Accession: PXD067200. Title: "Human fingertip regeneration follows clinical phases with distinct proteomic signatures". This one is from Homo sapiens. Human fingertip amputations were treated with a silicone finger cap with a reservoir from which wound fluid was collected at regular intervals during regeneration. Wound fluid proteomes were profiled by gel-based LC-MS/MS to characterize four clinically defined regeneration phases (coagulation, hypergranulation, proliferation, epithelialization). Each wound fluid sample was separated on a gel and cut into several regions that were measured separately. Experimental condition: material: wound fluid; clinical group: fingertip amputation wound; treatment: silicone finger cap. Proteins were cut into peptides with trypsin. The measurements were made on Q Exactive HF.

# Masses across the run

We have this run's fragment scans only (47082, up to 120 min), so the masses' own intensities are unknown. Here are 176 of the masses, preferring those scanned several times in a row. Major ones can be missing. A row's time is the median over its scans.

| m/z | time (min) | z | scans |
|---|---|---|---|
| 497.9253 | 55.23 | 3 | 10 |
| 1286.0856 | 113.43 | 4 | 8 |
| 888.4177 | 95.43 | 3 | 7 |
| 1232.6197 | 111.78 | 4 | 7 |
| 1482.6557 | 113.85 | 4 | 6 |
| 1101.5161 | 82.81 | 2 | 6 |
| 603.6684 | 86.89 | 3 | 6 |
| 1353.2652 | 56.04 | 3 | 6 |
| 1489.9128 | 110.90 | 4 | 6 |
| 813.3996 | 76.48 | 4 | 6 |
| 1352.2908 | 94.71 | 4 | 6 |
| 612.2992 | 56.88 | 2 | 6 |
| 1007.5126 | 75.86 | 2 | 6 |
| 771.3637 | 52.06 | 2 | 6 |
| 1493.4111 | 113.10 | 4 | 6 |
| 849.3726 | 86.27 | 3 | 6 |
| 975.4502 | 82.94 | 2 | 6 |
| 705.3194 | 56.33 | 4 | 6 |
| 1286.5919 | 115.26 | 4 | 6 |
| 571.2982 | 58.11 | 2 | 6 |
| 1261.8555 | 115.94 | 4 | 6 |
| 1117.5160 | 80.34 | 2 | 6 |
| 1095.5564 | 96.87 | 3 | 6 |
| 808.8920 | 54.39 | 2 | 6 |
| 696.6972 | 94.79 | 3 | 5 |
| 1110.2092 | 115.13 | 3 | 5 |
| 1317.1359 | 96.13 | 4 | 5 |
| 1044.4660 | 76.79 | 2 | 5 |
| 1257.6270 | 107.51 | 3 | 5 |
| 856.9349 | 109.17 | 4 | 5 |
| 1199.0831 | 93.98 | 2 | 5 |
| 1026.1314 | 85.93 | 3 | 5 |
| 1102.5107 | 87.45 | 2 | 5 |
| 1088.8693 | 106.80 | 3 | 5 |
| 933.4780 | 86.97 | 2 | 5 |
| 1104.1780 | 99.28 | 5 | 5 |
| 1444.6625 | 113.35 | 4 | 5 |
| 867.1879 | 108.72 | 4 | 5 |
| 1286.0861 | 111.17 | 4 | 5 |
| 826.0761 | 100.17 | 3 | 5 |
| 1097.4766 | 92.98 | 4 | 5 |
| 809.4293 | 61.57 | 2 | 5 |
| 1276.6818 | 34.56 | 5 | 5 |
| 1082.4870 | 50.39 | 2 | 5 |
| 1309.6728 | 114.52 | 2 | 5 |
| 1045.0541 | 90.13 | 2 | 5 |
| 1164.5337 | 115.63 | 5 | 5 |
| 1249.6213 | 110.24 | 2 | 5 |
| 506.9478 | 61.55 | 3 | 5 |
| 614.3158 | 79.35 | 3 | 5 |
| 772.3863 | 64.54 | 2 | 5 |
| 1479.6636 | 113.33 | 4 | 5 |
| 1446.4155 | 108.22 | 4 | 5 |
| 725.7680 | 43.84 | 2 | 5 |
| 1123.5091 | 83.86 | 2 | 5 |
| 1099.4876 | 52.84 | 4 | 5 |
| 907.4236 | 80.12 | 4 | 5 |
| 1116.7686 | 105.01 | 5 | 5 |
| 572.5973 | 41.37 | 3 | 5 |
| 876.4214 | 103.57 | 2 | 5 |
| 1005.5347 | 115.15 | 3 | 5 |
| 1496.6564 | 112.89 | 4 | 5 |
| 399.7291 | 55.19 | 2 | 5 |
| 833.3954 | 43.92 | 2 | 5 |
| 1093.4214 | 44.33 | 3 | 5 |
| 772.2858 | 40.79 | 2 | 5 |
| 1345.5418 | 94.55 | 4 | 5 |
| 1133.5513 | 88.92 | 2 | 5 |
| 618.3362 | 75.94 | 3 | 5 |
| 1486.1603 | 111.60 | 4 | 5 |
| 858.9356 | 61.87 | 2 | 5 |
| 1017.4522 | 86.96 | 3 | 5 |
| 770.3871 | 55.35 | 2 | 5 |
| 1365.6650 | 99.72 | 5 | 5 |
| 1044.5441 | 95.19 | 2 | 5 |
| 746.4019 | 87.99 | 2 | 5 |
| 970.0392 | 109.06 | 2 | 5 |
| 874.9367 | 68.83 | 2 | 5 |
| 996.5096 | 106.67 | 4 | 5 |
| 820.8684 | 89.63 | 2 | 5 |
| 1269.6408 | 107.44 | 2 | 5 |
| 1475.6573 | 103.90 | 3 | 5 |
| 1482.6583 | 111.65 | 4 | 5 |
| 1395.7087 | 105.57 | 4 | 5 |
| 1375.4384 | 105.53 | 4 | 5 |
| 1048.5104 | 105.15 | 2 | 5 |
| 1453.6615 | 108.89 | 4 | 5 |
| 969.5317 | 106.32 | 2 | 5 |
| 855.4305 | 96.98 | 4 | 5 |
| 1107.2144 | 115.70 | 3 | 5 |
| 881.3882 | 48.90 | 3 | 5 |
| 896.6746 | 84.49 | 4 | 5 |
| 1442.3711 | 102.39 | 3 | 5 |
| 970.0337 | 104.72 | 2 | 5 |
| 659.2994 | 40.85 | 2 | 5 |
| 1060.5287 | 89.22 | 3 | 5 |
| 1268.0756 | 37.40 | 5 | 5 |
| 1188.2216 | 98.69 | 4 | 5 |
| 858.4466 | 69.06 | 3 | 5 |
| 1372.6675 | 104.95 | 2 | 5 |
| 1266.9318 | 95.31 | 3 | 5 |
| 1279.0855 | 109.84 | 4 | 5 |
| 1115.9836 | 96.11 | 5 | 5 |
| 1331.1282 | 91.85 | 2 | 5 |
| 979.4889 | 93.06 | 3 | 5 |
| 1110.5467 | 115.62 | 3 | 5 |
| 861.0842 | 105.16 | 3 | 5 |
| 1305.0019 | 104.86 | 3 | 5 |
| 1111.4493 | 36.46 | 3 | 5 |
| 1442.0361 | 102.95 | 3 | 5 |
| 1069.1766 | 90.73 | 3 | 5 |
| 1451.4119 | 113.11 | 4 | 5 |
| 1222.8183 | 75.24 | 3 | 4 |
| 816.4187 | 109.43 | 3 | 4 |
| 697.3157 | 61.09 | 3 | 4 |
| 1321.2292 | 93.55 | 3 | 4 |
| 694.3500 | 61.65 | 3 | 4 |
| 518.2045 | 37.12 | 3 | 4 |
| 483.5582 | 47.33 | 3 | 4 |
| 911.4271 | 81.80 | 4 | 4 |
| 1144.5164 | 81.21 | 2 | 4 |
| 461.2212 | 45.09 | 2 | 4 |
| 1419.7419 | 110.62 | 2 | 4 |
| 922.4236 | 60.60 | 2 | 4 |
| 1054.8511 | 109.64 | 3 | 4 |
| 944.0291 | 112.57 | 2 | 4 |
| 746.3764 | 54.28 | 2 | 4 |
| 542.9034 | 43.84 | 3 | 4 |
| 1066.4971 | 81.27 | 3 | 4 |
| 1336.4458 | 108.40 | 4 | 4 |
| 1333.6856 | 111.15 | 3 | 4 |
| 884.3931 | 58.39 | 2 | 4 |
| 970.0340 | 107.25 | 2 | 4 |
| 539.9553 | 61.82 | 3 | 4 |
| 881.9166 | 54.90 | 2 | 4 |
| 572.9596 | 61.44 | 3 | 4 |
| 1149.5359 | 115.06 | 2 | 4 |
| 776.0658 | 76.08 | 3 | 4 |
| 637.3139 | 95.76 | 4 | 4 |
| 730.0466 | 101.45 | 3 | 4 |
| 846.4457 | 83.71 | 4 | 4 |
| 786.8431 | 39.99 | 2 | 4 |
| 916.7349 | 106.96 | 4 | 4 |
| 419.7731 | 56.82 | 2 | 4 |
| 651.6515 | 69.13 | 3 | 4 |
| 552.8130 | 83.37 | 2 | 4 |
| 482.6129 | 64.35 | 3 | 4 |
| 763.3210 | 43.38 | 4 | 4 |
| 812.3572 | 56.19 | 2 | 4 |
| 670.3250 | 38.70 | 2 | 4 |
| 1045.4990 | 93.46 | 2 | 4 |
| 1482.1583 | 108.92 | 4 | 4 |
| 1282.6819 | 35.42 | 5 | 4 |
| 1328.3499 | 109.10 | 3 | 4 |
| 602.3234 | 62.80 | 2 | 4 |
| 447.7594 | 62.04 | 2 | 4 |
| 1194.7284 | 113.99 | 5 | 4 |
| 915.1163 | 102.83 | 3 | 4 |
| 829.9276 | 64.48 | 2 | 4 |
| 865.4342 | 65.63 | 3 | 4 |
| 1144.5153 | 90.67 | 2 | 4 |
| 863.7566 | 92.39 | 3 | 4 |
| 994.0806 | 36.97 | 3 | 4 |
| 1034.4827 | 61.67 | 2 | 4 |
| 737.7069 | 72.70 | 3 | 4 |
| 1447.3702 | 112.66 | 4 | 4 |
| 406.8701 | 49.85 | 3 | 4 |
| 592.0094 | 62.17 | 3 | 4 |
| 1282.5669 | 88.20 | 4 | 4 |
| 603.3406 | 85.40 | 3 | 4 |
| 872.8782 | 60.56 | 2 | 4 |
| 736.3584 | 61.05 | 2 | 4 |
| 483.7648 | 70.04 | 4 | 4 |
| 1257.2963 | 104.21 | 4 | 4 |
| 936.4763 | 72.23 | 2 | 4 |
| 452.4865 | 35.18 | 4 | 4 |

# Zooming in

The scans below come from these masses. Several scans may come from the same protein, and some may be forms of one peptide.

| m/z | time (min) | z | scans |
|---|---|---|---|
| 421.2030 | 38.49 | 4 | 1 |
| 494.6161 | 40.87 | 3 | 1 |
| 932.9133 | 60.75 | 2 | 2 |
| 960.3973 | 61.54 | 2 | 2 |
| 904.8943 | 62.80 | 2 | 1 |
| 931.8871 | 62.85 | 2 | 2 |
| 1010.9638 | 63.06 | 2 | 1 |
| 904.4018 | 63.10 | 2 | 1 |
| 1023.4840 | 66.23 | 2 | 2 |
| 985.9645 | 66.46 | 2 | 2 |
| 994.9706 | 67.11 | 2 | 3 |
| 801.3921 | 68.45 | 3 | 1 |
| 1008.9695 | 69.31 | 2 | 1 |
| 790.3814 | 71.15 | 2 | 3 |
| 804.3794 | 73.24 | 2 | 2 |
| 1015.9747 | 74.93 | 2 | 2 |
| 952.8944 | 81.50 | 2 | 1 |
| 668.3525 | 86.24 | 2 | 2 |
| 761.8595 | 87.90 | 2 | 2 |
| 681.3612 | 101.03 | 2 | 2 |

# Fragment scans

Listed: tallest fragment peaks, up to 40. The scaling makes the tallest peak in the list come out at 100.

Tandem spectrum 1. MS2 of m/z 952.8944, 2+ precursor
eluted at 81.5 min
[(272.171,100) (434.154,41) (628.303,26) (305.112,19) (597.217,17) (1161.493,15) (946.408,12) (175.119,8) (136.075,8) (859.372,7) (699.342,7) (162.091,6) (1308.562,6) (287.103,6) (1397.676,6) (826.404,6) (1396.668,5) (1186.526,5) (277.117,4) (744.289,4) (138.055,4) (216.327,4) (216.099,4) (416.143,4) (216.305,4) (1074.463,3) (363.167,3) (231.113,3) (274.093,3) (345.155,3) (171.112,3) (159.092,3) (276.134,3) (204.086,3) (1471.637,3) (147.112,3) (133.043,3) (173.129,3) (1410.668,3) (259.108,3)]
Call: (+42.01)-FDEYFSQSC(+57.02)APGSDPR
Confidence: fairly confident
Alternatives: none
Source protein: Lactotransferrin (LTF, P02788)
What each peak is: 133.043 Imm-C(cam), 136.075 Imm-Y, 162.091 a(1), 175.119 y(1), 216.099 int. SQ, 272.171 y(2), 277.117 a(2), 287.103 b(2)-H2O, 305.112 b(2), 345.155 int. FSQ-H2O, 363.167 int. FSQ, 416.143 b(3)-H2O, 434.154 b(3), 597.217 b(4), 628.303 y(6), 699.342 y(7), 744.289 b(5), 859.372 y(8), 946.408 y(9), 1074.463 y(10), 1161.493 y(11), 1308.562 y(12), 1471.637 y(13)

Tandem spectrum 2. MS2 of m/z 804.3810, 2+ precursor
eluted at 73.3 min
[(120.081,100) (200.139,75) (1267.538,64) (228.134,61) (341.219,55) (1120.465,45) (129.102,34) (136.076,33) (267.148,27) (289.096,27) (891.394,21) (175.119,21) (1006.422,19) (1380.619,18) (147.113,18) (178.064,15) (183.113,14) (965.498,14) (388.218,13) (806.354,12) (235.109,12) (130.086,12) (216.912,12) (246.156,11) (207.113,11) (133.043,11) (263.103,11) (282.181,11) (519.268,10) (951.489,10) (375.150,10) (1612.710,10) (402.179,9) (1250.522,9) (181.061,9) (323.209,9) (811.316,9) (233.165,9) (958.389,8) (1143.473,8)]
Call: NLLFNDNT(+27.99)EC(+57.02)LAR
Confidence: fairly confident
Alternatives: none
Source protein: Lactotransferrin (LTF, P02788)
What each peak is: 120.081 Imm-F, 133.043 Imm-C(cam), 175.119 y(1), 200.139 a(2), 228.134 b(2), 246.156 y(2), 323.209 b(3)-H2O, 341.219 b(3), 519.268 y(4), 891.394 y(7), 1006.422 y(8), 1120.465 y(9), 1250.522 y(10)-NH3, 1267.538 y(10), 1380.619 y(11)

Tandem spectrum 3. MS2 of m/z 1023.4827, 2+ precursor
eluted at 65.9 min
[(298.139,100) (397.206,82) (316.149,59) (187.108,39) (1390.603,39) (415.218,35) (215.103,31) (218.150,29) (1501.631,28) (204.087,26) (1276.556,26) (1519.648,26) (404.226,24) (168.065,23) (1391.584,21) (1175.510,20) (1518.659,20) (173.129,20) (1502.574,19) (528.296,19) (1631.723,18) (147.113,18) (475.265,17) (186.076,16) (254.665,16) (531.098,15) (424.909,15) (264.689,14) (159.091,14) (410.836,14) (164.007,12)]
Call: DVTVLQNTDGNNNE(+57.02)AWAK
Confidence: doubtful
Alternatives: DVTVLQNTD(+57.02)GNNNEAWAK - doubtful
The doubt is over which residue is modified.
Source protein: Lactotransferrin (LTF, P02788), if the peptide is right
What each peak is, taking the likeliest candidate: 147.113 y(1), 159.091 Imm-W, 187.108 a(2), 215.103 b(2), 218.150 y(2), 298.139 b(3)-H2O, 316.149 b(3), 397.206 b(4)-H2O, 404.226 y(3), 415.218 b(4), 475.265 y(4), 528.296 b(5), 1175.510 y(10), 1276.556 y(11), 1390.603 y(12), 1501.631 y(13)-NH3, 1518.659 y(13), 1631.723 y(14)

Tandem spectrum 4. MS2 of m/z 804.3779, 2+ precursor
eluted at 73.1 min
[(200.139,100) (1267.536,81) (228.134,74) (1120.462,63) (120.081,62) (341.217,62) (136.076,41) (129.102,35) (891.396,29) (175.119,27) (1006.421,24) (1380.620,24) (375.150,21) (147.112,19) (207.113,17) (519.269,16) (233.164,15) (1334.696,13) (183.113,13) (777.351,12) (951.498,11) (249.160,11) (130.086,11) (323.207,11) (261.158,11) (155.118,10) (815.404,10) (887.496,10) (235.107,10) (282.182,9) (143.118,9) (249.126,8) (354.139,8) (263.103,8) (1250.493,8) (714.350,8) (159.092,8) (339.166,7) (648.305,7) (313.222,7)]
The same precursor as scan 2 and at about the same time. Shared peaks include that scan's b(3), y(1), y(4), y(7), y(8), y(9), y(10) and y(11).
Call: NLLFNDNT(+27.99)EC(+57.02)LAR
Confidence: fairly confident
Alternatives: none
Source protein: Lactotransferrin (LTF, P02788)
What each peak is: 120.081 Imm-F, 175.119 y(1), 200.139 a(2), 228.134 b(2), 233.164 int. LF-CO, 261.158 int. LF, 313.222 a(3), 323.207 b(3)-H2O, 341.217 b(3), 519.269 y(4), 648.305 y(5), 777.351 y(6), 891.396 y(7), 1006.421 y(8), 1120.462 y(9), 1250.493 y(10)-NH3, 1267.536 y(10), 1380.620 y(11)

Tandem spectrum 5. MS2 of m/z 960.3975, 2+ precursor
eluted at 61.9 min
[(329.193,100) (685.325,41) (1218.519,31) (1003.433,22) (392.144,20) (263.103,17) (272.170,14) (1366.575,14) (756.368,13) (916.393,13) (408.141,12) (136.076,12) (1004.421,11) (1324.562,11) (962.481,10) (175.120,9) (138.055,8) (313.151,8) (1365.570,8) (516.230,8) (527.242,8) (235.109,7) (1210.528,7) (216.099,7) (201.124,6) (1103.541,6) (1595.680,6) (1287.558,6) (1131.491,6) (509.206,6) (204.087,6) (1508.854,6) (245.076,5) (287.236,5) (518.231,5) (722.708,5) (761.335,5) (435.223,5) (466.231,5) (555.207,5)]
Call: FDEYFSQSC(+57.02)APGSD(+57.02)PR
Confidence: tentative
Alternatives: none
Source protein: Lactotransferrin (LTF, P02788), if the peptide is right
What each peak is: 136.076 Imm-Y, 175.120 y(1), 216.099 int. SQ, 235.109 a(2), 245.076 int. DE, 263.103 b(2), 272.170 y(2), 313.151 int. APGS, 392.144 b(3), 408.141 int. DEY, 555.207 b(4), 685.325 y(6), 756.368 y(7), 916.393 y(8), 1003.433 y(9), 1131.491 y(10), 1218.519 y(11), 1365.570 y(12)

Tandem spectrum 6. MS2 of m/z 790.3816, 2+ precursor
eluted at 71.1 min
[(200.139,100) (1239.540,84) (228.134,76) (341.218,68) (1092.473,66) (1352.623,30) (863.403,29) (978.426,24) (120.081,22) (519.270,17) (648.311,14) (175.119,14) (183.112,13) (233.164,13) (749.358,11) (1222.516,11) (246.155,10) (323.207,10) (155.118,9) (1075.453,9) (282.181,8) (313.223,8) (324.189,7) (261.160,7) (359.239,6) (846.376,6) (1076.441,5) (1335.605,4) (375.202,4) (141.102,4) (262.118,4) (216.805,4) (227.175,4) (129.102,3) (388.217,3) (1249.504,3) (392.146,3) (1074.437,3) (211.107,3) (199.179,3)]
Compared with scan 4, the neutral mass is about 27.99 Da lighter. Shared peaks include scan 4's b(2), b(3), y(1), y(4) and y(5). Shifted by that mass: scan 4's y(6) to 749.358, y(7) to 863.403, y(8) to 978.426, y(9) to 1092.473, y(10) to 1239.540.
Call: NLLFNDNTEC(+57.02)LAR
Confidence: confident
Alternatives: none
Source protein: Lactotransferrin (LTF, P02788)
What each peak is: 120.081 Imm-F, 175.119 y(1), 199.179 int. LL-CO, 200.139 a(2), 211.107 b(2)-NH3, 227.175 int. LL, 228.134 b(2), 233.164 int. LF-CO, 246.155 y(2), 261.160 int. LF, 262.118 int. FN, 313.223 a(3), 323.207 b(3)-H2O, 324.189 b(3)-NH3, 341.218 b(3), 359.239 y(3), 375.202 int. LFN, 519.270 y(4), 648.311 y(5), 749.358 y(6), 846.376 y(7)-NH3, 863.403 y(7), 978.426 y(8), 1075.453 y(9)-NH3, 1092.473 y(9), 1222.516 y(10)-NH3, 1239.540 y(10), 1335.605 y(11)-NH3, 1352.623 y(11)

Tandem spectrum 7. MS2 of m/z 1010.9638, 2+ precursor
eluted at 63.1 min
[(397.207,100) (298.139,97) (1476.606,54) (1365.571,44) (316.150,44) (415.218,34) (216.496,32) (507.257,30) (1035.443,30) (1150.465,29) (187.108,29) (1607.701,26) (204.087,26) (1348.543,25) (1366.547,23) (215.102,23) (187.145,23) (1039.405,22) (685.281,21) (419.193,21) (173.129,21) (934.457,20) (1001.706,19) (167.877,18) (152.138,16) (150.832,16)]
Call: DVTVLQNTDGNNNEAW(+31.99)AK
Confidence: tentative
Alternatives: none
Source protein: Lactotransferrin (LTF, P02788), if the peptide is right
What each peak is: 187.108 a(2), 215.102 b(2), 298.139 b(3)-H2O, 316.150 b(3), 397.207 b(4)-H2O, 415.218 b(4), 419.193 y(3)-NH3, 507.257 y(4), 1035.443 y(9), 1150.465 y(10), 1348.543 y(12)-NH3, 1365.571 y(12), 1476.606 y(13)-NH3

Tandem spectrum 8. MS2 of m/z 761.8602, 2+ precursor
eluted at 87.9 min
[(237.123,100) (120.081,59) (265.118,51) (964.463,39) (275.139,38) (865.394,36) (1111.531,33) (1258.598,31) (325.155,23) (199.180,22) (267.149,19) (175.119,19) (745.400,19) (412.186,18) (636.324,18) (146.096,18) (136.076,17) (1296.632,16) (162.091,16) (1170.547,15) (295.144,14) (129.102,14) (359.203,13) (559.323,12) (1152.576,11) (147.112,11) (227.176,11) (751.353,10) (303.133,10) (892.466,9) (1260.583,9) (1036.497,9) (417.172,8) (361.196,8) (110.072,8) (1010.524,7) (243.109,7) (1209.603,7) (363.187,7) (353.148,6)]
Call: TYFFVNDQFWR
Confidence: confident
Alternatives: none
Source protein: Neutrophil collagenase (MMP8, P22894)
What each peak is: 120.081 Imm-F, 136.076 Imm-Y, 175.119 y(1), 237.123 a(2), 265.118 b(2), 267.149 int. FF-CO, 295.144 int. FF, 361.196 y(2), 412.186 b(3), 636.324 y(4), 751.353 y(5), 865.394 y(6), 964.463 y(7), 1111.531 y(8), 1258.598 y(9)

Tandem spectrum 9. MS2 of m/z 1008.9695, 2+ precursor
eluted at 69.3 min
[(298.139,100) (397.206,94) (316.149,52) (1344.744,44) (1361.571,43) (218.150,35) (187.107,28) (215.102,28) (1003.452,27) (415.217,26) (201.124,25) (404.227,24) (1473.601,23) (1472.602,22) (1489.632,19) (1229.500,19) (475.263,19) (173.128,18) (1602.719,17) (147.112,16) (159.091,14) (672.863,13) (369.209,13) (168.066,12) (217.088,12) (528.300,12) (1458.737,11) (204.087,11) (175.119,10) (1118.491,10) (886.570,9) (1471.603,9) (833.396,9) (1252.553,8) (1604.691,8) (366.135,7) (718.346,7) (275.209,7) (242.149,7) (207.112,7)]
Call: DVTVLQNT(+27.99)DGNNNEAWAK
Confidence: fairly confident
Alternatives: none
Source protein: Lactotransferrin (LTF, P02788)
What each peak is: 147.112 y(1), 159.091 Imm-W, 187.107 a(2), 201.124 y(2)-NH3, 215.102 b(2), 218.150 y(2), 242.149 int. LQ, 298.139 b(3)-H2O, 316.149 b(3), 397.206 b(4)-H2O, 404.227 y(3), 415.217 b(4), 475.263 y(4), 528.300 b(5), 718.346 y(6), 1003.452 y(9), 1118.491 y(10), 1229.500 y(11)-H2O, 1361.571 y(12), 1471.603 y(13)-H2O, 1472.602 y(13)-NH3, 1473.601 y(13)-NH3 M+1, 1489.632 y(13), 1602.719 y(14)

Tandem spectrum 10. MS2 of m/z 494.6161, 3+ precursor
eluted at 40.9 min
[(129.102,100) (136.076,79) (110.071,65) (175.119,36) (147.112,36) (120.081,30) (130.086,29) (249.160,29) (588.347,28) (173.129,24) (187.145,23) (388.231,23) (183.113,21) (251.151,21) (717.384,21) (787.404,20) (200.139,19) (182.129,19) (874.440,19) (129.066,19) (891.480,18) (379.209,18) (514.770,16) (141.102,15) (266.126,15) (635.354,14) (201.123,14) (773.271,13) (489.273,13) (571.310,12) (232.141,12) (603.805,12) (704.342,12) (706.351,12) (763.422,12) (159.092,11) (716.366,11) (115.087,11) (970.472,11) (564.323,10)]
Call: QVLLHQQAK(+57.02)FGR
Confidence: fairly confident
Alternatives: none
Source protein: Lactotransferrin (LTF, P02788)
What each peak is: 110.071 Imm-H, 120.081 Imm-F, 175.119 y(1), 200.139 a(2), 232.141 y(2), 379.209 y(3), 514.770 y(8)²⁺, 564.323 y(4), 571.310 y(9)²⁺, 635.354 y(5), 763.422 y(6), 874.440 y(7)-NH3, 891.480 y(7)

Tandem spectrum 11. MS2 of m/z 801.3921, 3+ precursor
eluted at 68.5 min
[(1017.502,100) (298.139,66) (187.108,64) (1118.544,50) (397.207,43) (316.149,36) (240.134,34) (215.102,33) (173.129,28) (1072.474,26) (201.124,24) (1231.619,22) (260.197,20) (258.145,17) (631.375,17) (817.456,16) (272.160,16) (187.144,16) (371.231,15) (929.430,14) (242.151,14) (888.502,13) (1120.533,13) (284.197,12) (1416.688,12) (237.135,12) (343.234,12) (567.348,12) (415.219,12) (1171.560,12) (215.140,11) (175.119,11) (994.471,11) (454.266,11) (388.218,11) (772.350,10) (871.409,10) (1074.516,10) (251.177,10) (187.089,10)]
Call: DVTVLQNTDGNNNEAWAK(+57.02)DLK
Confidence: doubtful
Alternatives: DVTVLQNTDGNNNEAWAKD(+57.02)LK - doubtful
The doubt is over which residue is modified.
Source protein: Lactotransferrin (LTF, P02788), if the peptide is right
What each peak is, taking the likeliest candidate: 173.129 int. VT-CO, 187.108 a(2), 201.124 int. VT, 215.102 b(2), 242.151 int. LQ, 260.197 y(2), 272.160 y(4)-NH3²⁺, 298.139 b(3)-H2O, 316.149 b(3), 397.207 b(4)-H2O, 415.219 b(4), 631.375 y(5), 817.456 y(6), 888.502 y(7), 929.430 y(16)-NH3²⁺, 994.471 y(17)²⁺, 1416.688 y(12)

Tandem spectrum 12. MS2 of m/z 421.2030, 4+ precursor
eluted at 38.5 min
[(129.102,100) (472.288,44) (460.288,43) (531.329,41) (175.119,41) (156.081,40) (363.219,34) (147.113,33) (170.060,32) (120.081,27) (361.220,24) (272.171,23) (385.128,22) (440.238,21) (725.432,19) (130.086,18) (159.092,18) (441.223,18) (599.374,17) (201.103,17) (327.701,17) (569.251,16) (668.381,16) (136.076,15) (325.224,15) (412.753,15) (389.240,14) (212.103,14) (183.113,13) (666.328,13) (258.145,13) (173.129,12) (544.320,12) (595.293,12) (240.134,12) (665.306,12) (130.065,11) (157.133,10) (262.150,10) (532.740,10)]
Call: SC(+57.02)HLAM(+31.99)APNHAVVSR
Confidence: fairly confident
Alternatives: none
Source protein: Lactotransferrin (LTF, P02788)
What each peak is: 175.119 y(1), 262.150 y(2), 361.220 y(3), 385.128 b(3), 440.238 y(8)²⁺, 460.288 y(4), 531.329 y(5), 569.251 b(5), 668.381 y(6)

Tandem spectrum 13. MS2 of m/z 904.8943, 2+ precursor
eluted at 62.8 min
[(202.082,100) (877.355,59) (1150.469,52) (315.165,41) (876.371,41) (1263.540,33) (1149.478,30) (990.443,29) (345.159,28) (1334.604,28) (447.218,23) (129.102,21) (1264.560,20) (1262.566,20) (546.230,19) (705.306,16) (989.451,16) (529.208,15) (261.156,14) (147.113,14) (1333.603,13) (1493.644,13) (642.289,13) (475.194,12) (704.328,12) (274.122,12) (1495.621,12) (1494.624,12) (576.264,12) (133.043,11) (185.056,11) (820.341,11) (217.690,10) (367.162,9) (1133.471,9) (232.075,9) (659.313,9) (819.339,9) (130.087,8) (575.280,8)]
Call: SNLC(+57.02)ALC(+57.02)IGDEQ(+0.98)GENK
Confidence: fairly confident
Alternatives: none
Source protein: Lactotransferrin (LTF, P02788)
What each peak is: 129.102 y(1)-H2O, 130.087 y(1)-NH3, 133.043 Imm-C(cam), 147.113 y(1), 185.056 b(2)-NH3, 202.082 b(2), 232.075 int. C(+57.02)A, 261.156 y(2), 274.122 int. LC(+57.02), 315.165 b(3), 345.159 int. LC(+57.02)A, 447.218 y(4), 475.194 b(4), 529.208 b(5)-NH3, 546.230 b(5), 576.264 y(5), 642.289 b(6)-NH3, 659.313 b(6), 705.306 y(6), 819.339 b(7), 820.341 y(7), 877.355 y(8), 989.451 b(9), 990.443 y(9), 1150.469 y(10), 1263.540 y(11), 1334.604 y(12), 1494.624 y(13), 1495.621 y(13) M+1

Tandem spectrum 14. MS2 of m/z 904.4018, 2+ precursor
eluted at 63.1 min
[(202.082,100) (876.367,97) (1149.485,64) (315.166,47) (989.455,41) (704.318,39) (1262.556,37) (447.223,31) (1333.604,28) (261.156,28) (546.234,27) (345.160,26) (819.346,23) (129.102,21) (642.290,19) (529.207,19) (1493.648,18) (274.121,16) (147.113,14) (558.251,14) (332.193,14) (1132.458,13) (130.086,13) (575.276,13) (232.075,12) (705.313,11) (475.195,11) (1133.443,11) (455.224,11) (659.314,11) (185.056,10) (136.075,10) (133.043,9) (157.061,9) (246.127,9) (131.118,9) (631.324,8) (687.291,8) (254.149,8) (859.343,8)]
Compared with scan 13, the neutral mass is about 0.99 Da lighter. Shared peaks include scan 13's b(4), b(5), b(6), b(7), b(9), y(1), y(2) and y(4). Shifted by that mass: scan 13's y(5) to 575.276, y(6) to 704.318, y(8) to 876.367, y(10) to 1149.485, y(11) to 1262.556.
Call: SNLC(+57.02)ALC(+57.02)IGDEQGENK
Confidence: confident
Alternatives: none
Source protein: Lactotransferrin (LTF, P02788)
What each peak is: 129.102 y(1)-H2O, 130.086 y(1)-NH3, 133.043 Imm-C(cam), 147.113 y(1), 185.056 b(2)-NH3, 202.082 b(2), 232.075 int. C(+57.02)A, 246.127 int. LC(+57.02)-CO, 261.156 y(2), 274.121 int. LC(+57.02), 315.166 b(3), 345.160 int. LC(+57.02)A, 447.223 y(4), 475.195 b(4), 529.207 b(5)-NH3, 546.234 b(5), 558.251 y(5)-NH3, 575.276 y(5), 631.324 a(6), 642.290 b(6)-NH3, 659.314 b(6), 687.291 y(6)-NH3, 704.318 y(6), 819.346 b(7), 859.343 y(8)-NH3, 876.367 y(8), 989.455 b(9), 1132.458 y(10)-NH3, 1149.485 y(10), 1262.556 y(11), 1333.604 y(12), 1493.648 y(13)

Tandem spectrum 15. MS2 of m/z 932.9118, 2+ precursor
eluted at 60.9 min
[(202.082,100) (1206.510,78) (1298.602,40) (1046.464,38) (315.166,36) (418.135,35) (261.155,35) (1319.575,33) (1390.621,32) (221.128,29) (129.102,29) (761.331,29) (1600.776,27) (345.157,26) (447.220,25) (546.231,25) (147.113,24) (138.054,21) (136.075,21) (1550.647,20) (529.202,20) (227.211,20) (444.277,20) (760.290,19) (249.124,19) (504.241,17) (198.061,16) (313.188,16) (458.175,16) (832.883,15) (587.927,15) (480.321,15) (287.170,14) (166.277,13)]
Relative to scan 14, the neutral mass is about 57.02 Da heavier. The peaks in common include scan 14's b(2), b(3), b(5), y(1) and y(2). Moved by the same mass: that scan's y(4) to 504.241, y(6) to 761.331, y(10) to 1206.510, y(11) to 1319.575, y(12) to 1390.621.
Call: SNLC(+57.02)ALC(+57.02)IGDEQGE(+57.02)NK
Confidence: tentative
Alternatives: SNLC(+57.02)ALC(+57.02)IGDE(+57.02)QGENK - doubtful
The doubt is over which residue is modified.
Source protein: Lactotransferrin (LTF, P02788), if the peptide is right
What each peak is, taking the likeliest candidate: 129.102 y(1)-H2O, 147.113 y(1), 202.082 b(2), 261.155 y(2), 287.170 a(3), 315.166 b(3), 345.157 int. LC(+57.02)A, 447.220 y(3), 458.175 b(4)-NH3, 504.241 y(4), 529.202 b(5)-NH3, 546.231 b(5), 761.331 y(6), 1046.464 y(9), 1206.510 y(10), 1319.575 y(11), 1390.621 y(12), 1550.647 y(13)

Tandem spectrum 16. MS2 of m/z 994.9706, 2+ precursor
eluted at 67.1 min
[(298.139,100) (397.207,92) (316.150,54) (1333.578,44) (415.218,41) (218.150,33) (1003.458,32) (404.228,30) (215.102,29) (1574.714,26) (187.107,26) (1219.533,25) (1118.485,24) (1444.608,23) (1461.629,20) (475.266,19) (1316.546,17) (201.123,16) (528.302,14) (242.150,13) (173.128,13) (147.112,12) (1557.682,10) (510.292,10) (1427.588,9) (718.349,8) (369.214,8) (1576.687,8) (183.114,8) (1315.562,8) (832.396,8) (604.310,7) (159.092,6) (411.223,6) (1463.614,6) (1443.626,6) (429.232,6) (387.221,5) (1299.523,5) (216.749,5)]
Against scan 9, the neutral mass is about 28.00 Da lighter. Shared peaks include scan 9's b(5), y(1), y(2), y(3), y(4), y(6), y(9) and y(10). Moved by the same mass: scan 9's y(12) to 1333.578, y(13) to 1461.629, y(14) to 1574.714.
Call: DVTVLQNTDGNNNEAWAK
Confidence: confident
Alternatives: none
Source protein: Lactotransferrin (LTF, P02788)
What each peak is: 147.112 y(1), 159.092 Imm-W, 187.107 a(2), 201.123 y(2)-NH3, 215.102 b(2), 218.150 y(2), 242.150 int. LQ, 298.139 b(3)-H2O, 316.150 b(3), 387.221 a(4), 397.207 b(4)-H2O, 404.228 y(3), 415.218 b(4), 475.266 y(4), 510.292 b(5)-H2O, 528.302 b(5), 604.310 y(5), 718.349 y(6), 832.396 y(7), 1003.458 y(9), 1118.485 y(10), 1219.533 y(11), 1315.562 y(12)-H2O, 1316.546 y(12)-NH3, 1333.578 y(12), 1443.626 y(13)-H2O, 1444.608 y(13)-NH3, 1461.629 y(13), 1557.682 y(14)-NH3, 1574.714 y(14)

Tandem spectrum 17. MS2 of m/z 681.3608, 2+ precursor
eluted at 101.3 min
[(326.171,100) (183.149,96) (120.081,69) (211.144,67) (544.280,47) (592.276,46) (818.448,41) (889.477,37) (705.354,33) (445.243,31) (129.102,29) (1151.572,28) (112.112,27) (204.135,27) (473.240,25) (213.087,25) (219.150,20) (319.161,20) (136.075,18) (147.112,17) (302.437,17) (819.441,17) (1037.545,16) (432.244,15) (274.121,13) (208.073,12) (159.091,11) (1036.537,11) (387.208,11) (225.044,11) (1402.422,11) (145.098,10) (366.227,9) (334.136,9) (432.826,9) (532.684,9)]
Call: (+26.02)-LADFALLC(+57.02)LDGK
Confidence: fairly confident
Alternatives: none
Source protein: Lactotransferrin (LTF, P02788)
What each peak is: 112.112 a(1), 120.081 Imm-F, 129.102 y(1)-H2O, 147.112 y(1), 183.149 a(2), 204.135 y(2), 211.144 b(2), 274.121 int. LC(+57.02), 319.161 y(3), 326.171 b(3), 387.208 int. LLC(+57.02), 432.244 y(4), 445.243 y(8)²⁺, 473.240 b(4), 544.280 b(5), 592.276 y(5), 705.354 y(6), 818.448 y(7), 889.477 y(8), 1036.537 y(9), 1151.572 y(10)

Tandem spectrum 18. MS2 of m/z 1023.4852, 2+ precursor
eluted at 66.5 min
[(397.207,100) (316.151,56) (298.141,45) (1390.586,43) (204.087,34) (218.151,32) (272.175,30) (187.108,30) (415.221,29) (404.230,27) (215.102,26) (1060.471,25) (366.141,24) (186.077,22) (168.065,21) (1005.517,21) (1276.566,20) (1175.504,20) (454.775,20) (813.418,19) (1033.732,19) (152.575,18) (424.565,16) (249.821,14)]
Compared with scan 16, this peptide measures about 57.03 Da heavier. The peaks in common include scan 16's b(2), b(3), b(4), y(2) and y(3). Shifted by that mass: that scan's y(9) to 1060.471, y(10) to 1175.504, y(11) to 1276.566, y(12) to 1390.586.
Call: DVTVLQNTDGNNNE(+57.02)AWAK
Confidence: leaning
Alternatives: none
Source protein: Lactotransferrin (LTF, P02788), if the peptide is right
What each peak is: 187.108 a(2), 215.102 b(2), 218.151 y(2), 298.141 b(3)-H2O, 316.151 b(3), 397.207 b(4)-H2O, 404.230 y(3), 415.221 b(4), 1060.471 y(9), 1175.504 y(10), 1276.566 y(11), 1390.586 y(12)

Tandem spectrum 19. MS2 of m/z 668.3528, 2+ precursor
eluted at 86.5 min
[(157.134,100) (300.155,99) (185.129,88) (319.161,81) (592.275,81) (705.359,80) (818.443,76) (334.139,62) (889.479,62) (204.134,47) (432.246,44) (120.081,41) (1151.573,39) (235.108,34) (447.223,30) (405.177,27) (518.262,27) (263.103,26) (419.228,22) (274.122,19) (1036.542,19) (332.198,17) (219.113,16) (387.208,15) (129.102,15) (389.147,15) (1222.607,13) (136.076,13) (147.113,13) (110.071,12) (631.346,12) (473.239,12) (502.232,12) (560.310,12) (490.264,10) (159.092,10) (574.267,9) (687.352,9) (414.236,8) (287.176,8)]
Compared with scan 17, this peptide measures about 26.02 Da lighter. Recurring here: that scan's y(3), y(4), y(5), y(6), y(7), y(8), y(9) and y(10). Shifted by that mass: scan 17's b(2) to 185.129, b(3) to 300.155, b(4) to 447.223, b(5) to 518.262.
Call: LADFALLC(+57.02)LDGK
Confidence: confident
Alternatives: none
Source protein: Lactotransferrin (LTF, P02788)
What each peak is: 120.081 Imm-F, 129.102 y(1)-H2O, 147.113 y(1), 157.134 a(2), 185.129 b(2), 204.134 y(2), 219.113 int. FA, 235.108 int. DF-CO, 263.103 int. DF, 274.122 int. LC(+57.02), 300.155 b(3), 319.161 y(3), 332.198 int. FAL, 334.139 int. ADF, 387.208 int. LLC(+57.02), 389.147 int. C(+57.02)LD, 405.177 int. ADFA, 414.236 y(4)-H2O, 419.228 a(4), 432.246 y(4), 447.223 b(4), 490.264 a(5), 502.232 int. LC(+57.02)LD, 518.262 b(5), 574.267 y(5)-H2O, 592.275 y(5), 631.346 b(6), 687.352 y(6)-H2O, 705.359 y(6), 818.443 y(7), 889.479 y(8), 1036.542 y(9), 1151.573 y(10), 1222.607 y(11)

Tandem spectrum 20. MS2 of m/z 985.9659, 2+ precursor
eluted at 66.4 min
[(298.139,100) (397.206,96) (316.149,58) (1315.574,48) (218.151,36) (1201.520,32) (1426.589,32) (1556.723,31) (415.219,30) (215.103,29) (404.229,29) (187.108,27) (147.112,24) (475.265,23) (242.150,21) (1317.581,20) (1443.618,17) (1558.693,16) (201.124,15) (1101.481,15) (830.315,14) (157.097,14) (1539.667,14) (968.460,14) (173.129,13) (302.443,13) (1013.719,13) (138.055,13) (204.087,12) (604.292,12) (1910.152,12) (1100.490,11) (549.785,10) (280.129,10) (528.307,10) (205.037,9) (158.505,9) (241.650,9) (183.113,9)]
Compared with scan 16, the neutral mass is about 18.01 Da lighter. Shared peaks include scan 16's b(2), b(3), b(4), b(5), y(1), y(2), y(3) and y(4). Moved by the same mass: scan 16's y(10) to 1100.490, y(11) to 1201.520, y(12) to 1315.574, y(13) to 1443.618, y(14) to 1556.723.
Call: DVTVLQNTD(-18.01)GNNNEAWAK
Confidence: tentative
Alternatives: DVTVLQNTDGNNNE(-18.01)AWAK - doubtful; DVTVLQNT(-18.01)DGNNNEAWAK - doubtful
The doubt is over which residue is modified.
Source protein: Lactotransferrin (LTF, P02788)
What each peak is, taking the likeliest candidate: 147.112 y(1), 187.108 a(2), 201.124 y(2)-NH3, 215.103 b(2), 218.151 y(2), 242.150 int. LQ, 298.139 b(3)-H2O, 316.149 b(3), 397.206 b(4)-H2O, 404.229 y(3), 415.219 b(4), 475.265 y(4), 528.307 b(5), 968.460 b(9), 1100.490 y(10), 1201.520 y(11), 1315.574 y(12), 1426.589 y(13)-NH3, 1443.618 y(13), 1539.667 y(14)-NH3, 1556.723 y(14)

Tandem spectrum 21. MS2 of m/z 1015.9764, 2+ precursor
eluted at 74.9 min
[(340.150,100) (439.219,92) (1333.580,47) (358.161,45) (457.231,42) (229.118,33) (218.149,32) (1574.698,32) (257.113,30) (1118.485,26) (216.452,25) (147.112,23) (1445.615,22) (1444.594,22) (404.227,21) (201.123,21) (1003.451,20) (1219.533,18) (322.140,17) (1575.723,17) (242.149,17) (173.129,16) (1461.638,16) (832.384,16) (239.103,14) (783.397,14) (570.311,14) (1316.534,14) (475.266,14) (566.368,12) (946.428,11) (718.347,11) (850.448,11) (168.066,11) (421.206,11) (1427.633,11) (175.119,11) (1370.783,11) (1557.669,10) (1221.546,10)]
Against scan 16, this peptide measures about 42.01 Da heavier. Recurring here: scan 16's y(6), y(7), y(9), y(10), y(11), y(12), y(13) and y(14). Shifted by that mass: that scan's b(2) to 257.113, b(3) to 358.161, b(4) to 457.231, b(5) to 570.311.
Call: (+42.01)-DVTVLQNTDGNNNEAWAK
Confidence: fairly confident
Alternatives: none
Source protein: Lactotransferrin (LTF, P02788)
What each peak is: 147.112 y(1), 201.123 y(2)-NH3, 218.149 y(2), 229.118 a(2), 239.103 b(2)-H2O, 242.149 int. LQ, 257.113 b(2), 340.150 b(3)-H2O, 358.161 b(3), 404.227 y(3), 439.219 b(4)-H2O, 457.231 b(4), 475.266 y(4), 570.311 b(5), 718.347 y(6), 832.384 y(7), 946.428 y(8), 1003.451 y(9), 1118.485 y(10), 1219.533 y(11), 1316.534 y(12)-NH3, 1333.580 y(12), 1427.633 b(13), 1444.594 y(13)-NH3, 1461.638 y(13), 1557.669 y(14)-NH3, 1574.698 y(14)

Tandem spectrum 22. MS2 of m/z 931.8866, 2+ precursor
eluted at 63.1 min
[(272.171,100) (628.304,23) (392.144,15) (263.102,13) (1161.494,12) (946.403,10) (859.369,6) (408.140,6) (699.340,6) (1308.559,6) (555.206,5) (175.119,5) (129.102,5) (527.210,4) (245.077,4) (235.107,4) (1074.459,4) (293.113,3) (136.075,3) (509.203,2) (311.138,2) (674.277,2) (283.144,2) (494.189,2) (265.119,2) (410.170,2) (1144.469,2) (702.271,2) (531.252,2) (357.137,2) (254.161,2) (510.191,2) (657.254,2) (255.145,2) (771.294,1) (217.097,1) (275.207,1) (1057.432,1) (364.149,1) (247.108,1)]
Compared with scan 1, this peptide measures about 42.02 Da lighter. Shared peaks include scan 1's y(2), y(6), y(7), y(8), y(9), y(10), y(11) and y(12). Moved by the same mass: scan 1's b(2) to 263.102, b(3) to 392.144, b(4) to 555.206, b(5) to 702.271.
Call: FDEYFSQSC(+57.02)APGSDPR
Confidence: confident
Alternatives: none
Source protein: Lactotransferrin (LTF, P02788)
What each peak is: 136.075 Imm-Y, 175.119 y(1), 235.107 a(2), 245.077 int. DE, 254.161 y(2)-H2O, 255.145 y(2)-NH3, 263.102 b(2), 265.119 int. EY-CO, 272.171 y(2), 283.144 int. YF-CO, 293.113 int. EY, 311.138 int. YF, 357.137 int. PGSD, 364.149 a(3), 392.144 b(3), 408.140 int. DEY, 527.210 a(4), 531.252 y(5), 555.206 b(4), 628.304 y(6), 674.277 a(5), 699.340 y(7), 702.271 b(5), 771.294 b(6)-H2O, 859.369 y(8), 946.403 y(9), 1057.432 y(10)-NH3, 1074.459 y(10), 1144.469 y(11)-NH3, 1161.494 y(11), 1308.559 y(12)

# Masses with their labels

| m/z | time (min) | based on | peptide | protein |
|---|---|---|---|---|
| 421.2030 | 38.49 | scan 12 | SC(+57.02)HLAM(+31.99)APNHAVVSR | LTF |
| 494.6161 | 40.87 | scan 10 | QVLLHQQAK(+57.02)FGR | LTF |
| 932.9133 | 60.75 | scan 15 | SNLC(+57.02)ALC(+57.02)IGDEQGE(+57.02)NK (uncertain) | LTF, if the peptide is right |
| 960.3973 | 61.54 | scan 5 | FDEYFSQSC(+57.02)APGSD(+57.02)PR (uncertain) | LTF, if the peptide is right |
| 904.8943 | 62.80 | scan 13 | SNLC(+57.02)ALC(+57.02)IGDEQ(+0.98)GENK | LTF |
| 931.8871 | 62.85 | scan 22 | FDEYFSQSC(+57.02)APGSDPR | LTF |
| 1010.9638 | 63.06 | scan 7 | DVTVLQNTDGNNNEAW(+31.99)AK (only a guess) | LTF, if the peptide is right |
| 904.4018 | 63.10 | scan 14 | SNLC(+57.02)ALC(+57.02)IGDEQGENK | LTF |
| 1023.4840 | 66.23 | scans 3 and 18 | DVTVLQNTDGNNNE(+57.02)AWAK (uncertain) | LTF, if the peptide is right |
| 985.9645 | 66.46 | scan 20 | DVTVLQNTD(-18.01)GNNNEAWAK (site uncertain) | LTF |
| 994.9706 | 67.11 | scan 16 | DVTVLQNTDGNNNEAWAK | LTF |
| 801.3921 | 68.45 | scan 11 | DVTVLQNTDGNNNEAWAK(+57.02)DLK (only a guess) | LTF, if the peptide is right |
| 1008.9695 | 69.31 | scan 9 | DVTVLQNT(+27.99)DGNNNEAWAK | LTF |
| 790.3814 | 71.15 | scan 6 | NLLFNDNTEC(+57.02)LAR | LTF |
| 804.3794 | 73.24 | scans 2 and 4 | NLLFNDNT(+27.99)EC(+57.02)LAR | LTF |
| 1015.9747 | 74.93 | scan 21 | (+42.01)-DVTVLQNTDGNNNEAWAK | LTF |
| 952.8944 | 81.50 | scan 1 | (+42.01)-FDEYFSQSC(+57.02)APGSDPR | LTF |
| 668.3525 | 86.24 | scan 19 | LADFALLC(+57.02)LDGK | LTF |
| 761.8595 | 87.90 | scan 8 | TYFFVNDQFWR | MMP8 |
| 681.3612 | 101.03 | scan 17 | (+26.02)-LADFALLC(+57.02)LDGK | LTF |

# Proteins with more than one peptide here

- Scans 1, 2, 4, 6, 9, 10, 12, 13, 14, 16, 17, 19, 20, 21 and 22: 7 peptides of Lactotransferrin (LTF, P02788). These scans cover residues 504-535, 566-583, 587-598, 607-621, 630-641 and 659-671 of its 710 residues. Scans 3, 5, 7, 11, 15 and 18 may belong here too.